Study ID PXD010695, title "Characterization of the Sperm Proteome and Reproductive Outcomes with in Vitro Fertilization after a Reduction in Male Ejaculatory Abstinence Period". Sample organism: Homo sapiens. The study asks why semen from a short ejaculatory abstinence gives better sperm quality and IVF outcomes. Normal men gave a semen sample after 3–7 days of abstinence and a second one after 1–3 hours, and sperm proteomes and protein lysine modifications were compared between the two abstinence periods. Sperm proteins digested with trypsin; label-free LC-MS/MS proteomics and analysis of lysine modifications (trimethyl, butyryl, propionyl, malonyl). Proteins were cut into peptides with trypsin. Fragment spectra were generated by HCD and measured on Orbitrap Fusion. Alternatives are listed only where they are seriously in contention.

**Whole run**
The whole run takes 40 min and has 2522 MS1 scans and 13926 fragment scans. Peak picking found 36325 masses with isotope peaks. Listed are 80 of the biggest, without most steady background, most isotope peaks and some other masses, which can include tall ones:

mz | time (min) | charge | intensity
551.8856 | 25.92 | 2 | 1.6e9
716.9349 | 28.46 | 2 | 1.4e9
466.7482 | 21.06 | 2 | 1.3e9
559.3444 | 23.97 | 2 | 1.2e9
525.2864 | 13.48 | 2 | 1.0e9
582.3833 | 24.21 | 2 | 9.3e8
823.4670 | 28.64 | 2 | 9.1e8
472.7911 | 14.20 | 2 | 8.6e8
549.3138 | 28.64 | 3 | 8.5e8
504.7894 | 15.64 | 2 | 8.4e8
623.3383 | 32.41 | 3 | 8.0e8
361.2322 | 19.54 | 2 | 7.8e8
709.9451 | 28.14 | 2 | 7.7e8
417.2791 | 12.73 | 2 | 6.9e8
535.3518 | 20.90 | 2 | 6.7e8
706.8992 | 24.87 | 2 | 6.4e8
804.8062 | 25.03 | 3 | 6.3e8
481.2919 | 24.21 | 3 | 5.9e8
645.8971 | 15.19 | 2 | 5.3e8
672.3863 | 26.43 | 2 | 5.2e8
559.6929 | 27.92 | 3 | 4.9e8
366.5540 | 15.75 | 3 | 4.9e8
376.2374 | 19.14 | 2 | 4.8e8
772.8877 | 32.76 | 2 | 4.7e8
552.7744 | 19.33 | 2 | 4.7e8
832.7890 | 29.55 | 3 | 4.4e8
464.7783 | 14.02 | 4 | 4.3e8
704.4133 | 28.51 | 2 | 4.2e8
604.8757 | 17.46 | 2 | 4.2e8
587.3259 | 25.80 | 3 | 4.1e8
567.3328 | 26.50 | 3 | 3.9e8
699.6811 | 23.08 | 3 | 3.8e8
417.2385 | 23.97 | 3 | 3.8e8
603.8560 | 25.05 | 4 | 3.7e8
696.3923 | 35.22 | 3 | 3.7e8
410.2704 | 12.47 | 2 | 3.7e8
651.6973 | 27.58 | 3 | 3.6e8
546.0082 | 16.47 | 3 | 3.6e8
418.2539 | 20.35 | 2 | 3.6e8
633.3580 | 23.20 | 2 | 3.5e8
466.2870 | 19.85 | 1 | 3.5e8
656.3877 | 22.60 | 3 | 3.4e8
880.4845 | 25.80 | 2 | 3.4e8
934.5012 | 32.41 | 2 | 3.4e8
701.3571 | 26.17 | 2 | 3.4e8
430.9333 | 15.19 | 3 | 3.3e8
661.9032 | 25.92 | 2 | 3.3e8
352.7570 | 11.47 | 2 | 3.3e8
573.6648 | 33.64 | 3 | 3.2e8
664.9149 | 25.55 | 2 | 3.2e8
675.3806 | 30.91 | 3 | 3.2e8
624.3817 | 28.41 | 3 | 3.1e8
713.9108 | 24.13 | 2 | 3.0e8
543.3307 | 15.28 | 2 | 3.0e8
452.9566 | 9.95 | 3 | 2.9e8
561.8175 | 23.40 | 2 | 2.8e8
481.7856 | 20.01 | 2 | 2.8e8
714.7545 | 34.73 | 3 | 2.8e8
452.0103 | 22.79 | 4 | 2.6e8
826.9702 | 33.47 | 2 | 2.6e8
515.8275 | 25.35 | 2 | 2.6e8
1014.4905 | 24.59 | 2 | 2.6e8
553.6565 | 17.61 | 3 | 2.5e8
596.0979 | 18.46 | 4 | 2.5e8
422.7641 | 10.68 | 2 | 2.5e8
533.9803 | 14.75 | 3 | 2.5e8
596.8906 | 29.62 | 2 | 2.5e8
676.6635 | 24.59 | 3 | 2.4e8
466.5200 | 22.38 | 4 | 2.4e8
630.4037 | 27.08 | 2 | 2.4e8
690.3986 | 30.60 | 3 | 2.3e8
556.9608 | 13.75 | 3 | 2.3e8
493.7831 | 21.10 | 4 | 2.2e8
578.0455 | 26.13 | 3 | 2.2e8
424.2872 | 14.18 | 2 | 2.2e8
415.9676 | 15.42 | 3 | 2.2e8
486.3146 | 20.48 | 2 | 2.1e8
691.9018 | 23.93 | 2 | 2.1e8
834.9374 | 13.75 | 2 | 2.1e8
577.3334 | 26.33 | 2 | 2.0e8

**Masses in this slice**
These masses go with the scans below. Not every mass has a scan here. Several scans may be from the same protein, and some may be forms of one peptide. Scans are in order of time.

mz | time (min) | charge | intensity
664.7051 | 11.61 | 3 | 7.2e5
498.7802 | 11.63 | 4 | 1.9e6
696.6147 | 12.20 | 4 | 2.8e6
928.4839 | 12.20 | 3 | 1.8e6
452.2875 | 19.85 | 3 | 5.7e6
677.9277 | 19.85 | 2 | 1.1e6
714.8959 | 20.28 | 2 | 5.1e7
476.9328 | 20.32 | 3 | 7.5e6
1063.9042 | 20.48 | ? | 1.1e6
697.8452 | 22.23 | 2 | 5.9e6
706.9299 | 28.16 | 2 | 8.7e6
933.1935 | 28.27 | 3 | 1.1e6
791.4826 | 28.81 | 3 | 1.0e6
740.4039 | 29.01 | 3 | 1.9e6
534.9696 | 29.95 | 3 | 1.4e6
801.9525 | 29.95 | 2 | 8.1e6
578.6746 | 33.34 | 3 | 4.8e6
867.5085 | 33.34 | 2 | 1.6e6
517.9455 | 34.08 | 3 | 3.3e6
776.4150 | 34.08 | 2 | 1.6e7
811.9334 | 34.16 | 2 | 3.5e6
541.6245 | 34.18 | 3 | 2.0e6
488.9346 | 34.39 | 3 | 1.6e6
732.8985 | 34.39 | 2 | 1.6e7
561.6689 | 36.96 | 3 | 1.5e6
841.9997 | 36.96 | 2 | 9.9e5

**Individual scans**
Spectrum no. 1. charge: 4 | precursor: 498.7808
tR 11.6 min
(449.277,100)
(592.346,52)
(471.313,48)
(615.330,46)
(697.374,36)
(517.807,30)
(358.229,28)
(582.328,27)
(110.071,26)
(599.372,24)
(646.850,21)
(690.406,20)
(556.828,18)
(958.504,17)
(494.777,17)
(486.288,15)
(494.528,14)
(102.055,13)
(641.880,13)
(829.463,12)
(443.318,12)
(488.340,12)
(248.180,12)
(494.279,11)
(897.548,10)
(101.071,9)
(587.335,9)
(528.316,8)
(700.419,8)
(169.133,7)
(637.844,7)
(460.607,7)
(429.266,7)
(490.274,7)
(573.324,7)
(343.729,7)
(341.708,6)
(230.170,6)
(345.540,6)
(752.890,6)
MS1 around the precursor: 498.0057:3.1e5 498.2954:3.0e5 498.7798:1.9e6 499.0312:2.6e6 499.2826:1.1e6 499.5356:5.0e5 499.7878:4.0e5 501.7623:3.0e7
What each peak is:
y4 2+	343.73
y6	897.55
y6 2+	449.28
y7 2+	517.81
y7 3+	345.54
y8 2+	582.33
y9 2+	646.85
y10 2+	697.37
b2	358.23
b3	471.31
b4	599.37
b5	700.42
b6	829.46
b7	958.50
y8-H2O 2+	573.32
y9-H2O 2+	637.84
y11-NH3 2+	752.89
a3	443.32
parent-H2O 4+	494.28
parent-NH3 4+	494.53
Q immonium	101.07
E immonium	102.06
H immonium	110.07
intact tag	230.17
parent-NH3 4+ iso1	494.78
Proposed sequence: [TMT6plex]-AGIQTEEHPNPGK[TMT6plex]R
Confidence in the match: 99%
From: E3 ubiquitin-protein ligase DTX3L (DTX3L, Q8TDB6)

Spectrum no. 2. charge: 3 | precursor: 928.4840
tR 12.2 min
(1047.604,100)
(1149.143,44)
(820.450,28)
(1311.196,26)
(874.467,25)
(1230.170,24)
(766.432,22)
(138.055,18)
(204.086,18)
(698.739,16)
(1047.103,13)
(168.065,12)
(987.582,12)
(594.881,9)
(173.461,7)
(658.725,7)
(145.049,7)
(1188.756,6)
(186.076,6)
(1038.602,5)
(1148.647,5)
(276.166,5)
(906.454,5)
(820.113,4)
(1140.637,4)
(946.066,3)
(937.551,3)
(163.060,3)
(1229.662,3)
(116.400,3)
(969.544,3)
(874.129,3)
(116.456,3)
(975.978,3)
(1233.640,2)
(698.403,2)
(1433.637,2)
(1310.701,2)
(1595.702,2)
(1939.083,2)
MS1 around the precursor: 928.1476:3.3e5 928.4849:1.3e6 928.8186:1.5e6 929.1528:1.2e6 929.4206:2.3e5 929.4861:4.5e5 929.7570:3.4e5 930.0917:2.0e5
What each peak is:
y2	276.17
b4	1188.76
b4 2+	594.88
oxonium HexNAc fragment	138.06
oxonium HexNAc-2H2O	168.07
oxonium HexNAc-H2O	186.08
oxonium HexNAc	204.09
Y1 3+	698.74
Y2 3+	766.43
Y3 3+	820.45
Y4 3+	874.47
Y0 2+	946.07
Y1 2+	1047.60
Y2 2+	1149.14
Y3 2+	1230.17
Y4 2+	1311.20
Proposed sequence: [TMT6plex]-K[TMT6plex]K[TMT6plex]EDALN[Glycan:HexNAc2Hex3]ETR
Confidence in the match: 90%
From: Clusterin (CLU, P10909)

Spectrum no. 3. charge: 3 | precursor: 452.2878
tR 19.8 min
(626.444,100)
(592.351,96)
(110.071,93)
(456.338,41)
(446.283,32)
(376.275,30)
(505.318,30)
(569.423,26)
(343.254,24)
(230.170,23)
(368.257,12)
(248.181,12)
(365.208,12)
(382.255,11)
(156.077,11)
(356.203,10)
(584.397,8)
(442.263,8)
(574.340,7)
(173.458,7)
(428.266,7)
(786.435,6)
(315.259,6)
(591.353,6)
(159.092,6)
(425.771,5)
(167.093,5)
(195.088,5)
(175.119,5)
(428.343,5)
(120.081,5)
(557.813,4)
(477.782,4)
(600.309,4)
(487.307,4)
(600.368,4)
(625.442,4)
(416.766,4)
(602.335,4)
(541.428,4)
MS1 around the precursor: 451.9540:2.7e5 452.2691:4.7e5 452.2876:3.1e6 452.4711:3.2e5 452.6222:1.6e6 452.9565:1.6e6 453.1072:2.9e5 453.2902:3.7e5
What each peak is:
y1	376.28
y2	505.32
y3	592.35
y4 2+	365.21
y5	786.44
b1	343.25
b2	456.34
b3	569.42
b4	626.44
b5 2+	382.26
b6 2+	425.77
y2-H2O	487.31
y3-H2O	574.34
y4-H2O 2+	356.20
b6-H2O 2+	416.77
a1	315.26
a2	428.34
a3	541.43
parent-H2O 3+	446.28
GH-CO internal	167.09
GH internal	195.09
H immonium	110.07
intact tag	230.17
Proposed sequence: [TMT6plex]-LLLGHSEK[TMT6plex]
Confidence in the match: 99%
From: Hydrocephalus-inducing protein homolog (HYDIN, Q4G0P3)

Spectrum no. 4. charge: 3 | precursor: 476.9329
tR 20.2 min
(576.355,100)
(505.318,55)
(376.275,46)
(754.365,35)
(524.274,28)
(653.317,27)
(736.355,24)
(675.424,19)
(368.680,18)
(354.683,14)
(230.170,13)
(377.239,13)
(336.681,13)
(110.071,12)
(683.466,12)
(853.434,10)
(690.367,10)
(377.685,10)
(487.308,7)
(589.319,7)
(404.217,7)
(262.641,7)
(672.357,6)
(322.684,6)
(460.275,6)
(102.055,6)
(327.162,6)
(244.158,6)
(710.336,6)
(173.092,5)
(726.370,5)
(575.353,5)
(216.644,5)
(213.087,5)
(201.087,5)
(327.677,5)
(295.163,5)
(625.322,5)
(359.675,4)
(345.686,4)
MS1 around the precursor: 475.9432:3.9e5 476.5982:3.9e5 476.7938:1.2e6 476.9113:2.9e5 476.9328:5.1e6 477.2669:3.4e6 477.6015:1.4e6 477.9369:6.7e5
What each peak is:
y1	376.28
y2	505.32
y3	576.36
y4	675.42
b1	377.24
b2	524.27
b3	653.32
b4	754.37
b5	853.43
y2-H2O	487.31
y2-H2O 2+	244.16
b2-CH4SO	460.28
b3-CH4SO	589.32
b4-CH4SO	690.37
b4-H2O	736.36
a3	625.32
a4	726.37
AE-CO internal	173.09
AE internal	201.09
E immonium	102.06
intact tag	230.17
Proposed sequence: [TMT6plex]-FM[Oxidation]ETVAEK[TMT6plex]
Confidence in the match: 99%
From: Clusterin (CLU, P10909)

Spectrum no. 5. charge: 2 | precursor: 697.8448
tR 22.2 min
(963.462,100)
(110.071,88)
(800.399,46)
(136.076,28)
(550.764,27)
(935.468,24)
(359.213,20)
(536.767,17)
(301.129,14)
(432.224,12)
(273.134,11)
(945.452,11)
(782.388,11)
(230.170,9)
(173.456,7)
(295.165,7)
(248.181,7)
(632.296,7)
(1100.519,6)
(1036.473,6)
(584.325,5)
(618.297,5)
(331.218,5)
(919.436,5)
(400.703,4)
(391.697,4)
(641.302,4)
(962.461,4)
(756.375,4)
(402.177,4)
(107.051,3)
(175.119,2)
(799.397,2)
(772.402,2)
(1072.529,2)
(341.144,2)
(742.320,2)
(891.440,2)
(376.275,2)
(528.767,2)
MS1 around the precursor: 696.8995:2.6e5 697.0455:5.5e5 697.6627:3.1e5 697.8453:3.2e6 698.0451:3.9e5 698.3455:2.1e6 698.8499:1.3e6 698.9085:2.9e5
What each peak is:
y2	295.17
y3	432.22
y8	1036.47
b1	359.21
b3	584.33
b5	800.40
b6	963.46
b7	1100.52
b7 2+	550.76
b8 2+	632.30
b5-H2O	782.39
b6-H2O	945.45
a1	331.22
a5	772.40
a6	935.47
a7	1072.53
YH-CO internal	273.13
YH internal	301.13
PQD internal	341.14
TYH internal	402.18
PQDTYH internal	742.32
H immonium	110.07
Y immonium	136.08
intact tag	230.17
Proposed sequence: [TMT6plex]-EPQDTYHYL
Confidence in the match: 99%
From: Clusterin (CLU, P10909)

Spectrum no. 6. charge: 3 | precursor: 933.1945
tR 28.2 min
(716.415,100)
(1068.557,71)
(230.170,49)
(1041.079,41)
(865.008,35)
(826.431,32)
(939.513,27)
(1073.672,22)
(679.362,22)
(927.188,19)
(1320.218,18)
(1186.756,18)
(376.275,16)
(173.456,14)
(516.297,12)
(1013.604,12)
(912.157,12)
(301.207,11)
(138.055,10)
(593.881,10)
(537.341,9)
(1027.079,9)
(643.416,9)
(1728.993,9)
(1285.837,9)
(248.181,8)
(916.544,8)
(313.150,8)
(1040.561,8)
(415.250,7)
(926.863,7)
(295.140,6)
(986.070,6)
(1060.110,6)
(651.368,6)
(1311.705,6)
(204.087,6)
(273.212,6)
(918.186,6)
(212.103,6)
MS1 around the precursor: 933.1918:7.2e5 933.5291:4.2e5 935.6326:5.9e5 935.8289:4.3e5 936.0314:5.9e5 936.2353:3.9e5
What each peak is:
y1	376.28
y4	716.42
y5	1073.67
y5 2+	537.34
y6	1186.76
y6 2+	593.88
y7 2+	643.42
y11 2+	865.01
y13 2+	986.07
b1	301.21
b2	415.25
b3	516.30
b4	679.36
b5	826.43
b6	939.51
b7	1068.56
b14 2+	1041.08
a1	273.21
a4	651.37
a7	1040.56
parent-H2O 3+	926.86
parent-NH3 3+	927.19
PN internal	212.10
PNT-H2O internal	295.14
PNT internal	313.15
intact tag	230.17
Proposed sequence: [TMT6plex]-ANTYFLEPNTMVLK[TMT6plex]PNEK[TMT6plex] with an M+1 precursor
Confidence in the match: 99%
From: Hydrocephalus-inducing protein homolog (HYDIN, Q4G0P3)

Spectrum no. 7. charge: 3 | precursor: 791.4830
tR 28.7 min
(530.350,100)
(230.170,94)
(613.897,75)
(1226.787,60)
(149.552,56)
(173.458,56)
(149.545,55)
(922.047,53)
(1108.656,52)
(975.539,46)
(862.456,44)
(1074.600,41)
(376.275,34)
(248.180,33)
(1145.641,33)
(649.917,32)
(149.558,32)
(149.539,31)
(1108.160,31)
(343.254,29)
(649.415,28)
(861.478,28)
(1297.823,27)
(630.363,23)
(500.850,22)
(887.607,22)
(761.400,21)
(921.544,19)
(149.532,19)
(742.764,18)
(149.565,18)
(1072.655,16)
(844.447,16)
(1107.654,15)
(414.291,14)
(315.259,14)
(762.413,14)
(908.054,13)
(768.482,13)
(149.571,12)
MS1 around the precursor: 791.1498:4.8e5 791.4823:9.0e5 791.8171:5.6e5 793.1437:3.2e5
What each peak is:
y1	376.28
y3	530.35
y4	887.61
y5 2+	500.85
y7	1226.79
y7 2+	613.90
y8	1297.82
y8 2+	649.42
b1	343.25
b2	414.29
b4	630.36
b5	761.40
b6	862.46
b7	975.54
b8	1074.60
b9	1145.64
b13 2+	921.54
b6-H2O	844.45
a1	315.26
intact tag	230.17
y8 2+ iso1	649.92
b13 2+ iso1	922.05
Proposed sequence: [TMT6plex]-LASEMTLVAPEIK[TMT6plex]PGK[TMT6plex] with an M+1 precursor
Confidence in the match: 99%
From: Hydrocephalus-inducing protein homolog (HYDIN, Q4G0P3)

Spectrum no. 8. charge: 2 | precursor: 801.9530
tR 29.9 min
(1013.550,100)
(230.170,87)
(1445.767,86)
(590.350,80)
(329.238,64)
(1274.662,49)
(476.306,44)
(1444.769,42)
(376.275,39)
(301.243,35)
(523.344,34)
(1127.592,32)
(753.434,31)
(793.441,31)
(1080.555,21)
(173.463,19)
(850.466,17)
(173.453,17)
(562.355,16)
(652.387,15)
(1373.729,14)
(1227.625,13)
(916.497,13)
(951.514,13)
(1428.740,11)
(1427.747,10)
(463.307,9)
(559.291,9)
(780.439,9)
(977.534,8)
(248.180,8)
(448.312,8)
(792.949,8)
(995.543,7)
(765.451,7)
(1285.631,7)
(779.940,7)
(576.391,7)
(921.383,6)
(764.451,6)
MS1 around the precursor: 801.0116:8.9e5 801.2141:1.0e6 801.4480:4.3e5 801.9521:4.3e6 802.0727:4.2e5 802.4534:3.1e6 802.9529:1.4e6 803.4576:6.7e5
What each peak is:
y1	376.28
y2	523.34
y3	652.39
y4	753.43
y5	916.50
y6	1013.55
y7	1127.59
y8	1274.66
b1	329.24
b2	476.31
b3	590.35
b5	850.47
b6	951.51
b7	1080.56
b8	1227.63
y6-H2O	995.54
a1	301.24
a2	448.31
a3	562.36
parent-H2O 2+	792.95
parent-NH3 2+	793.44
intact tag	230.17
Proposed sequence: [TMT6plex]-VFNPYTEFK[TMT6plex]
Confidence in the match: 99%
From: EF-hand domain-containing protein D2 (EFHD2, Q96C19)

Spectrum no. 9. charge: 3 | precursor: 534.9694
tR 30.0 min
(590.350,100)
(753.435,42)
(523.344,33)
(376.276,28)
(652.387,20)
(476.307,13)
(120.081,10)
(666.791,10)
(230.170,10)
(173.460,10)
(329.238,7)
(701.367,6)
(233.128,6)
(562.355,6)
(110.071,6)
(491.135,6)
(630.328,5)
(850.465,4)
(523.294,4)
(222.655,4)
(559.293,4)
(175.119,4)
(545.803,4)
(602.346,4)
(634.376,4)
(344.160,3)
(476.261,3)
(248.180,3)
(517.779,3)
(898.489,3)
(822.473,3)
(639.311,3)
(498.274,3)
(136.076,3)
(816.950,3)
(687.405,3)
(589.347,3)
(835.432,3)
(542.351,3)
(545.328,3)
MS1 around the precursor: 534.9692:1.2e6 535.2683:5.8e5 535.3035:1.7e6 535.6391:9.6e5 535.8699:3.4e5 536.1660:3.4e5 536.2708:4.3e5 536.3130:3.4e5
Same neutral mass as scan 8, at another charge and at about the same time. Recurring here: that scan's b1, b2, b3, b5, y1, y2, y3 and y4.
What each peak is:
y1	376.28
y2	523.34
y3	652.39
y4	753.44
b1	329.24
b2	476.31
b3	590.35
b4	687.41
b5	850.47
y3-H2O	634.38
y5-H2O	898.49
y6-H2O 2+	498.27
a3	562.36
a5	822.47
F immonium	120.08
Y immonium	136.08
intact tag	230.17
Proposed sequence: [TMT6plex]-VFNPYTEFK[TMT6plex]
Confidence in the match: 99%
From: EF-hand domain-containing protein D2 (EFHD2, Q96C19)

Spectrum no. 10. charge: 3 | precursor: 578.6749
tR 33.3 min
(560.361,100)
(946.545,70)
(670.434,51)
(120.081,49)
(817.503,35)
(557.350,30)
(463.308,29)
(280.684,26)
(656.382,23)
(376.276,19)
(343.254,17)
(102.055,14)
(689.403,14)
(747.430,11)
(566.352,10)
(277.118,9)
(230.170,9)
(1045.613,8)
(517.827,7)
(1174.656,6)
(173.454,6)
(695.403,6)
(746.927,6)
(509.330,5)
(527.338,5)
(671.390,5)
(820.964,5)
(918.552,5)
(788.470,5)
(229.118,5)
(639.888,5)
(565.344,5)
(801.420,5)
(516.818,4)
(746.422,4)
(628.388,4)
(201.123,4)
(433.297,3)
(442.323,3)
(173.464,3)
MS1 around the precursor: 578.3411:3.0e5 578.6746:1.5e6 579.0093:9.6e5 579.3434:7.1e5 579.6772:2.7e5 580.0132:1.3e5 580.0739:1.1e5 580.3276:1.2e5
What each peak is:
y1	376.28
y2	463.31
y3	560.36
y3 2+	280.68
y4	689.40
y5	788.47
b1	343.25
b2	442.32
b3	557.35
b4	670.43
b5	817.50
b6	946.55
b7	1045.61
b8	1174.66
y4-H2O	671.39
a6	918.55
DI-CO internal	201.12
DI internal	229.12
FE internal	277.12
E immonium	102.06
F immonium	120.08
intact tag	230.17
Proposed sequence: [TMT6plex]-IVDIFEVEPSK[TMT6plex]
Confidence in the match: 99%
From: Hydrocephalus-inducing protein homolog (HYDIN, Q4G0P3)

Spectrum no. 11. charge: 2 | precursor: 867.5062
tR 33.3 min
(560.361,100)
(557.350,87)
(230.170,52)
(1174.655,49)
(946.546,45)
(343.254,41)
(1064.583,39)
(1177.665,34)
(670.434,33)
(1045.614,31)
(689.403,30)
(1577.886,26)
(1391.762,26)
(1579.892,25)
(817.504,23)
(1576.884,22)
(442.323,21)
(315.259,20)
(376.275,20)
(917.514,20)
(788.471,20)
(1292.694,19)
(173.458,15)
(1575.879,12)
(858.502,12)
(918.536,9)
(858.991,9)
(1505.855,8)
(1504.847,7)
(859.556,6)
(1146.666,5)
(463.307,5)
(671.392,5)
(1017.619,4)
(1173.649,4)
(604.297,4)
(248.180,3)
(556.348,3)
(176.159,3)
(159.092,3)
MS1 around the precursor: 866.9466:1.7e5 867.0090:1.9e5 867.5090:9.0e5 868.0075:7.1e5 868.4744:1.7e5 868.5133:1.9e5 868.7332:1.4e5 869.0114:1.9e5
Same neutral mass as scan 10, at another charge and at about the same time. Recurring here: that scan's b6, b7, b8, y1, y2, y3, y4 and y5.
What each peak is:
y1	376.28
y2	463.31
y3	560.36
y4	689.40
y5	788.47
y6	917.51
y7	1064.58
y8	1177.67
y9	1292.69
y10	1391.76
b1	343.25
b2	442.32
b3	557.35
b4	670.43
b5	817.50
b6	946.55
b7	1045.61
b8	1174.66
y4-H2O	671.39
a1	315.26
a7	1017.62
a8	1146.67
parent-H2O 2+	858.50
parent-NH3 2+	858.99
intact tag	230.17
Proposed sequence: [TMT6plex]-IVDIFEVEPSK[TMT6plex]
Confidence in the match: 99%
From: Hydrocephalus-inducing protein homolog (HYDIN, Q4G0P3)

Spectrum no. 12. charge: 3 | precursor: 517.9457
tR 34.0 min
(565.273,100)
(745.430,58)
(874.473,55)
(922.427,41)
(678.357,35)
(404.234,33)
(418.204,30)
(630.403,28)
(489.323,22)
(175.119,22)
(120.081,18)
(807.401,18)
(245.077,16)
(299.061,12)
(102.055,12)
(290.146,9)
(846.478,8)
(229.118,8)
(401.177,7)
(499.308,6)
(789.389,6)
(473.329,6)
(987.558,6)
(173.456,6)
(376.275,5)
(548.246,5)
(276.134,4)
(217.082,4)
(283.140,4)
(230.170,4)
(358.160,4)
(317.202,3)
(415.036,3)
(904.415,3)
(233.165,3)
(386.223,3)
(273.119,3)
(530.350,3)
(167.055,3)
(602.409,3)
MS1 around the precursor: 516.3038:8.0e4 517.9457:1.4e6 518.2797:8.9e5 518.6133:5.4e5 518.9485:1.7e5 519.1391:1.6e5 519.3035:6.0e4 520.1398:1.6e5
What each peak is:
y1	175.12
y2	290.15
y3	418.20
y4	565.27
y4 2+	283.14
y5	678.36
y6	807.40
y7	922.43
b1	317.20
b2	404.23
b4	630.40
b5	745.43
b6	874.47
b7	987.56
y2-NH3	273.12
y3-NH3	401.18
y4-NH3	548.25
y6-H2O	789.39
y7-H2O	904.42
b2-H2O	386.22
b3-H2O	499.31
a3	489.32
a4	602.41
a6	846.48
DE-CO internal	217.08
ID internal	229.12
DE internal	245.08
FQ internal	276.13
IDE internal	358.16
E immonium	102.06
F immonium	120.08
intact tag	230.17
Proposed sequence: [TMT6plex]-SSIIDELFQDR
Confidence in the match: 99%
From: Clusterin (CLU, P10909)

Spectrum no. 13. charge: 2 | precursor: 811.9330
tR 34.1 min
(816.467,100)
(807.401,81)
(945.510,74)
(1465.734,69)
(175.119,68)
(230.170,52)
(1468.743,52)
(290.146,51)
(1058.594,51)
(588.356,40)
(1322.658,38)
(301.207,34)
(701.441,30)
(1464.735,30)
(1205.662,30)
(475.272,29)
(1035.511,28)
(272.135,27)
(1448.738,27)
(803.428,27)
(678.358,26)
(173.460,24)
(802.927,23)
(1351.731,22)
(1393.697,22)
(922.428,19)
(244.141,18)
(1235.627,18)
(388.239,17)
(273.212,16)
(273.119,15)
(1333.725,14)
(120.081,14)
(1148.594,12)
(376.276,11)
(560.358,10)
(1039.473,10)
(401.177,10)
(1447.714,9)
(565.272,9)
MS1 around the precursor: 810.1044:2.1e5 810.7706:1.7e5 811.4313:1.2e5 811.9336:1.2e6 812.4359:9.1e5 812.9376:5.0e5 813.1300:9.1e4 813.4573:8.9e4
Compared with scan 12, the neutral mass is about 71.04 Da heavier. The peaks in common include scan 12's y1, y2, y4, y5, y6 and y7. Shifted by that mass: that scan's b1 to 388.24 (b2 here), b2 to 475.27 (b3 here), b4 to 701.44 (b5 here), b5 to 816.47 (b6 here), b6 to 945.51 (b7 here).
What each peak is:
y1	175.12
y2	290.15
y4	565.27
y5	678.36
y6	807.40
y7	922.43
y8	1035.51
y9	1148.59
y10	1235.63
y11	1322.66
b1	301.21
b2	388.24
b3	475.27
b4	588.36
b5	701.44
b6	816.47
b7	945.51
b8	1058.59
b9	1205.66
b10	1333.73
b11	1448.74
y2-H2O	272.14
y2-NH3	273.12
y3-NH3	401.18
a1	273.21
a4	560.36
parent-H2O 2+	802.93
parent-NH3 2+	803.43
F immonium	120.08
intact tag	230.17
Proposed sequence: [TMT6plex]-ASSIIDELFQDR
Confidence in the match: 99%
From: Clusterin (CLU, P10909)

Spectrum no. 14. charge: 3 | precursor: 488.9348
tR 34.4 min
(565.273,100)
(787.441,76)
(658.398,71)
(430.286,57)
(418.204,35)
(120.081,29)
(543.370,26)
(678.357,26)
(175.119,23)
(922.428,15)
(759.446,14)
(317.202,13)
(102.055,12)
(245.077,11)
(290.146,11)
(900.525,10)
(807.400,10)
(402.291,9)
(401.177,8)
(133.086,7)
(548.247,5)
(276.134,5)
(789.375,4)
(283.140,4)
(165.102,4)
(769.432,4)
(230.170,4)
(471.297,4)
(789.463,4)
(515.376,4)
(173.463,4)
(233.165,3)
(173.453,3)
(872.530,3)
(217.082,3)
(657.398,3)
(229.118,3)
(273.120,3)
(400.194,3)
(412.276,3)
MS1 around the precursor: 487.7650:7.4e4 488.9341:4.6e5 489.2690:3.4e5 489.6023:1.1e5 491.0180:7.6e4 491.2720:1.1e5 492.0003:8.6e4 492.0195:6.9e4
Relative to scan 12, the neutral mass is about 87.03 Da lighter. The peaks in common include that scan's y1, y2, y3, y4, y4 2+, y5, y6 and y7. Shifted by that mass: that scan's b4 to 543.37 (b3 here), b5 to 658.40 (b4 here), b6 to 787.44 (b5 here), b7 to 900.53 (b6 here).
What each peak is:
y1	175.12
y2	290.15
y3	418.20
y4	565.27
y4 2+	283.14
y5	678.36
y6	807.40
y7	922.43
b1	317.20
b2	430.29
b3	543.37
b4	658.40
b5	787.44
b6	900.53
y2-NH3	273.12
y3-H2O	400.19
y3-NH3	401.18
y4-NH3	548.25
b2-H2O	412.28
b5-H2O	769.43
a2	402.29
a3	515.38
a5	759.45
a6	872.53
DE-CO internal	217.08
ID internal	229.12
DE internal	245.08
FQ internal	276.13
E immonium	102.06
F immonium	120.08
intact tag	230.17
Proposed sequence: [TMT6plex]-SIIDELFQDR
Confidence in the match: 99%
From: Clusterin (CLU, P10909)

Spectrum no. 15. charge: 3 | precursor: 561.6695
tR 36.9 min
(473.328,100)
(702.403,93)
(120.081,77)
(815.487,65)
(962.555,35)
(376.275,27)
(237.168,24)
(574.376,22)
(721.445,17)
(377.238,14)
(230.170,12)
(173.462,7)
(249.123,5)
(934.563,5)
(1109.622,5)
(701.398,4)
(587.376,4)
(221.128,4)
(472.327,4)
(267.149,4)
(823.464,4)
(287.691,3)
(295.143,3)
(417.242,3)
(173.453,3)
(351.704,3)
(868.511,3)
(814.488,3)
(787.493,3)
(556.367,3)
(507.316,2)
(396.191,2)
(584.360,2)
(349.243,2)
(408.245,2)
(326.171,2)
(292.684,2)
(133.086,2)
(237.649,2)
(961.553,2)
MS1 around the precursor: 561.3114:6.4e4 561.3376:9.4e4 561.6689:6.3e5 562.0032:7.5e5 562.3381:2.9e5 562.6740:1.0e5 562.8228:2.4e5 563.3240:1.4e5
What each peak is:
y1	376.28
y2	473.33
y2 2+	237.17
y3	574.38
y3 2+	287.69
y4	721.45
y5	868.51
b1	377.24
b3	587.38
b4	702.40
b5	815.49
b6	962.56
b7	1109.62
y3-H2O	556.37
a1	349.24
a5	787.49
a6	934.56
FT-CO internal	221.13
FT internal	249.12
FF-CO internal	267.15
FF internal	295.14
PID internal	326.17
FFT internal	396.19
F immonium	120.08
intact tag	230.17
Proposed sequence: [TMT6plex]-FPIDIFFTPK[TMT6plex]
Confidence in the match: 99%
From: Hydrocephalus-inducing protein homolog (HYDIN, Q4G0P3)

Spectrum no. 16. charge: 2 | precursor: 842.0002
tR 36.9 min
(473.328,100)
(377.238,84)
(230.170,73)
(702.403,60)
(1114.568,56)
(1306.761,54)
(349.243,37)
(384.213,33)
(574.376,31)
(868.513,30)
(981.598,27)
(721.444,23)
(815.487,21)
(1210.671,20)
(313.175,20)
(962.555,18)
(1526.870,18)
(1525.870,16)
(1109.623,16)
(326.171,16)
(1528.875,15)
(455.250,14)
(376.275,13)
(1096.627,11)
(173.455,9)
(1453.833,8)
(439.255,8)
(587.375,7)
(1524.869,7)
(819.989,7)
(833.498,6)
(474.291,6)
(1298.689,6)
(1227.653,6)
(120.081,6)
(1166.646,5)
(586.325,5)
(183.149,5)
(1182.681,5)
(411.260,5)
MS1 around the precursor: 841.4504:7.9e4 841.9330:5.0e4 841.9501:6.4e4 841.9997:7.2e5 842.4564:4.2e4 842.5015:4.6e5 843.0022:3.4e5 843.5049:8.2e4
Same neutral mass as scan 15, at another charge and at about the same time. Shared peaks include that scan's b5, b6, b7, y1, y2, y3, y4 and y5.
What each peak is:
y1	376.28
y2	473.33
y3	574.38
y4	721.44
y5	868.51
y6	981.60
y7	1096.63
y9	1306.76
b1	377.24
b2	474.29
b3	587.38
b4	702.40
b5	815.49
b6	962.56
b7	1109.62
b8	1210.67
a1	349.24
a8	1182.68
PID internal	326.17
PIDI internal	439.26
PIDIF internal	586.33
F immonium	120.08
intact tag	230.17
Proposed sequence: [TMT6plex]-FPIDIFFTPK[TMT6plex]
Confidence in the match: 99%
From: Hydrocephalus-inducing protein homolog (HYDIN, Q4G0P3)

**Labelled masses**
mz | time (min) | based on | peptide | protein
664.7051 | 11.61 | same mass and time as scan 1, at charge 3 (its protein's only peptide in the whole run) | [TMT6plex]-AGIQTEEHPNPGK[TMT6plex]R | DTX3L (rests on one peptide)
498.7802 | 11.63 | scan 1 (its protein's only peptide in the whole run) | [TMT6plex]-AGIQTEEHPNPGK[TMT6plex]R | DTX3L (rests on one peptide)
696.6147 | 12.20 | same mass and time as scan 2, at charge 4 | [TMT6plex]-K[TMT6plex]K[TMT6plex]EDALN[Glycan:HexNAc2Hex3]ETR | CLU
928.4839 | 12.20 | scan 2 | [TMT6plex]-K[TMT6plex]K[TMT6plex]EDALN[Glycan:HexNAc2Hex3]ETR | CLU
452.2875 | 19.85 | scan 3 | [TMT6plex]-LLLGHSEK[TMT6plex] | HYDIN
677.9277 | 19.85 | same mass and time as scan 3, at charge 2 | [TMT6plex]-LLLGHSEK[TMT6plex] | HYDIN
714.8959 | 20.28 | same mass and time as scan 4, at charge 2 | [TMT6plex]-FM[Oxidation]ETVAEK[TMT6plex] | CLU
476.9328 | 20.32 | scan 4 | [TMT6plex]-FM[Oxidation]ETVAEK[TMT6plex] | CLU
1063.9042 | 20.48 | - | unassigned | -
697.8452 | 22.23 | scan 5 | [TMT6plex]-EPQDTYHYL | CLU
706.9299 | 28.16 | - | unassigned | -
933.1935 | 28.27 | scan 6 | [TMT6plex]-ANTYFLEPNTMVLK[TMT6plex]PNEK[TMT6plex] with an M+1 precursor | HYDIN
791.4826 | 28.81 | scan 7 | [TMT6plex]-LASEMTLVAPEIK[TMT6plex]PGK[TMT6plex] with an M+1 precursor | HYDIN
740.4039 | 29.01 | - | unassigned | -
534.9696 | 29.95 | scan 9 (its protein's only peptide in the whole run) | [TMT6plex]-VFNPYTEFK[TMT6plex] | EFHD2 (rests on one peptide)
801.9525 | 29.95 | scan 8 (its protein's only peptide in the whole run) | [TMT6plex]-VFNPYTEFK[TMT6plex] | EFHD2 (rests on one peptide)
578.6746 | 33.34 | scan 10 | [TMT6plex]-IVDIFEVEPSK[TMT6plex] | HYDIN
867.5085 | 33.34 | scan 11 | [TMT6plex]-IVDIFEVEPSK[TMT6plex] | HYDIN
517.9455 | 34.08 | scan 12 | [TMT6plex]-SSIIDELFQDR | CLU
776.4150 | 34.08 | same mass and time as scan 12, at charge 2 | [TMT6plex]-SSIIDELFQDR | CLU
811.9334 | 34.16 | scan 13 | [TMT6plex]-ASSIIDELFQDR | CLU
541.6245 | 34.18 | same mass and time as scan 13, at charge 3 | [TMT6plex]-ASSIIDELFQDR | CLU
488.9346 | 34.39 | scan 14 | [TMT6plex]-SIIDELFQDR | CLU
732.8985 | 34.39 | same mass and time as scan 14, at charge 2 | [TMT6plex]-SIIDELFQDR | CLU
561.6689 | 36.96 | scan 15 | [TMT6plex]-FPIDIFFTPK[TMT6plex] | HYDIN
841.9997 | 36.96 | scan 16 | [TMT6plex]-FPIDIFFTPK[TMT6plex] | HYDIN

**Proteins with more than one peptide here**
- Scans 2, 4, 5, 12, 13 and 14: 6 peptides of Clusterin (CLU, P10909). These scans cover residues 80-89, 183-194, 199-207 and 430-437 of its 449 residues.
- Scans 3, 6, 7, 10, 11, 15 and 16: 5 peptides of Hydrocephalus-inducing protein homolog (HYDIN, Q4G0P3). These scans cover residues 2129-2144, 2874-2891, 3410-3420, 3498-3505 and 4149-4158 of its 5121 residues.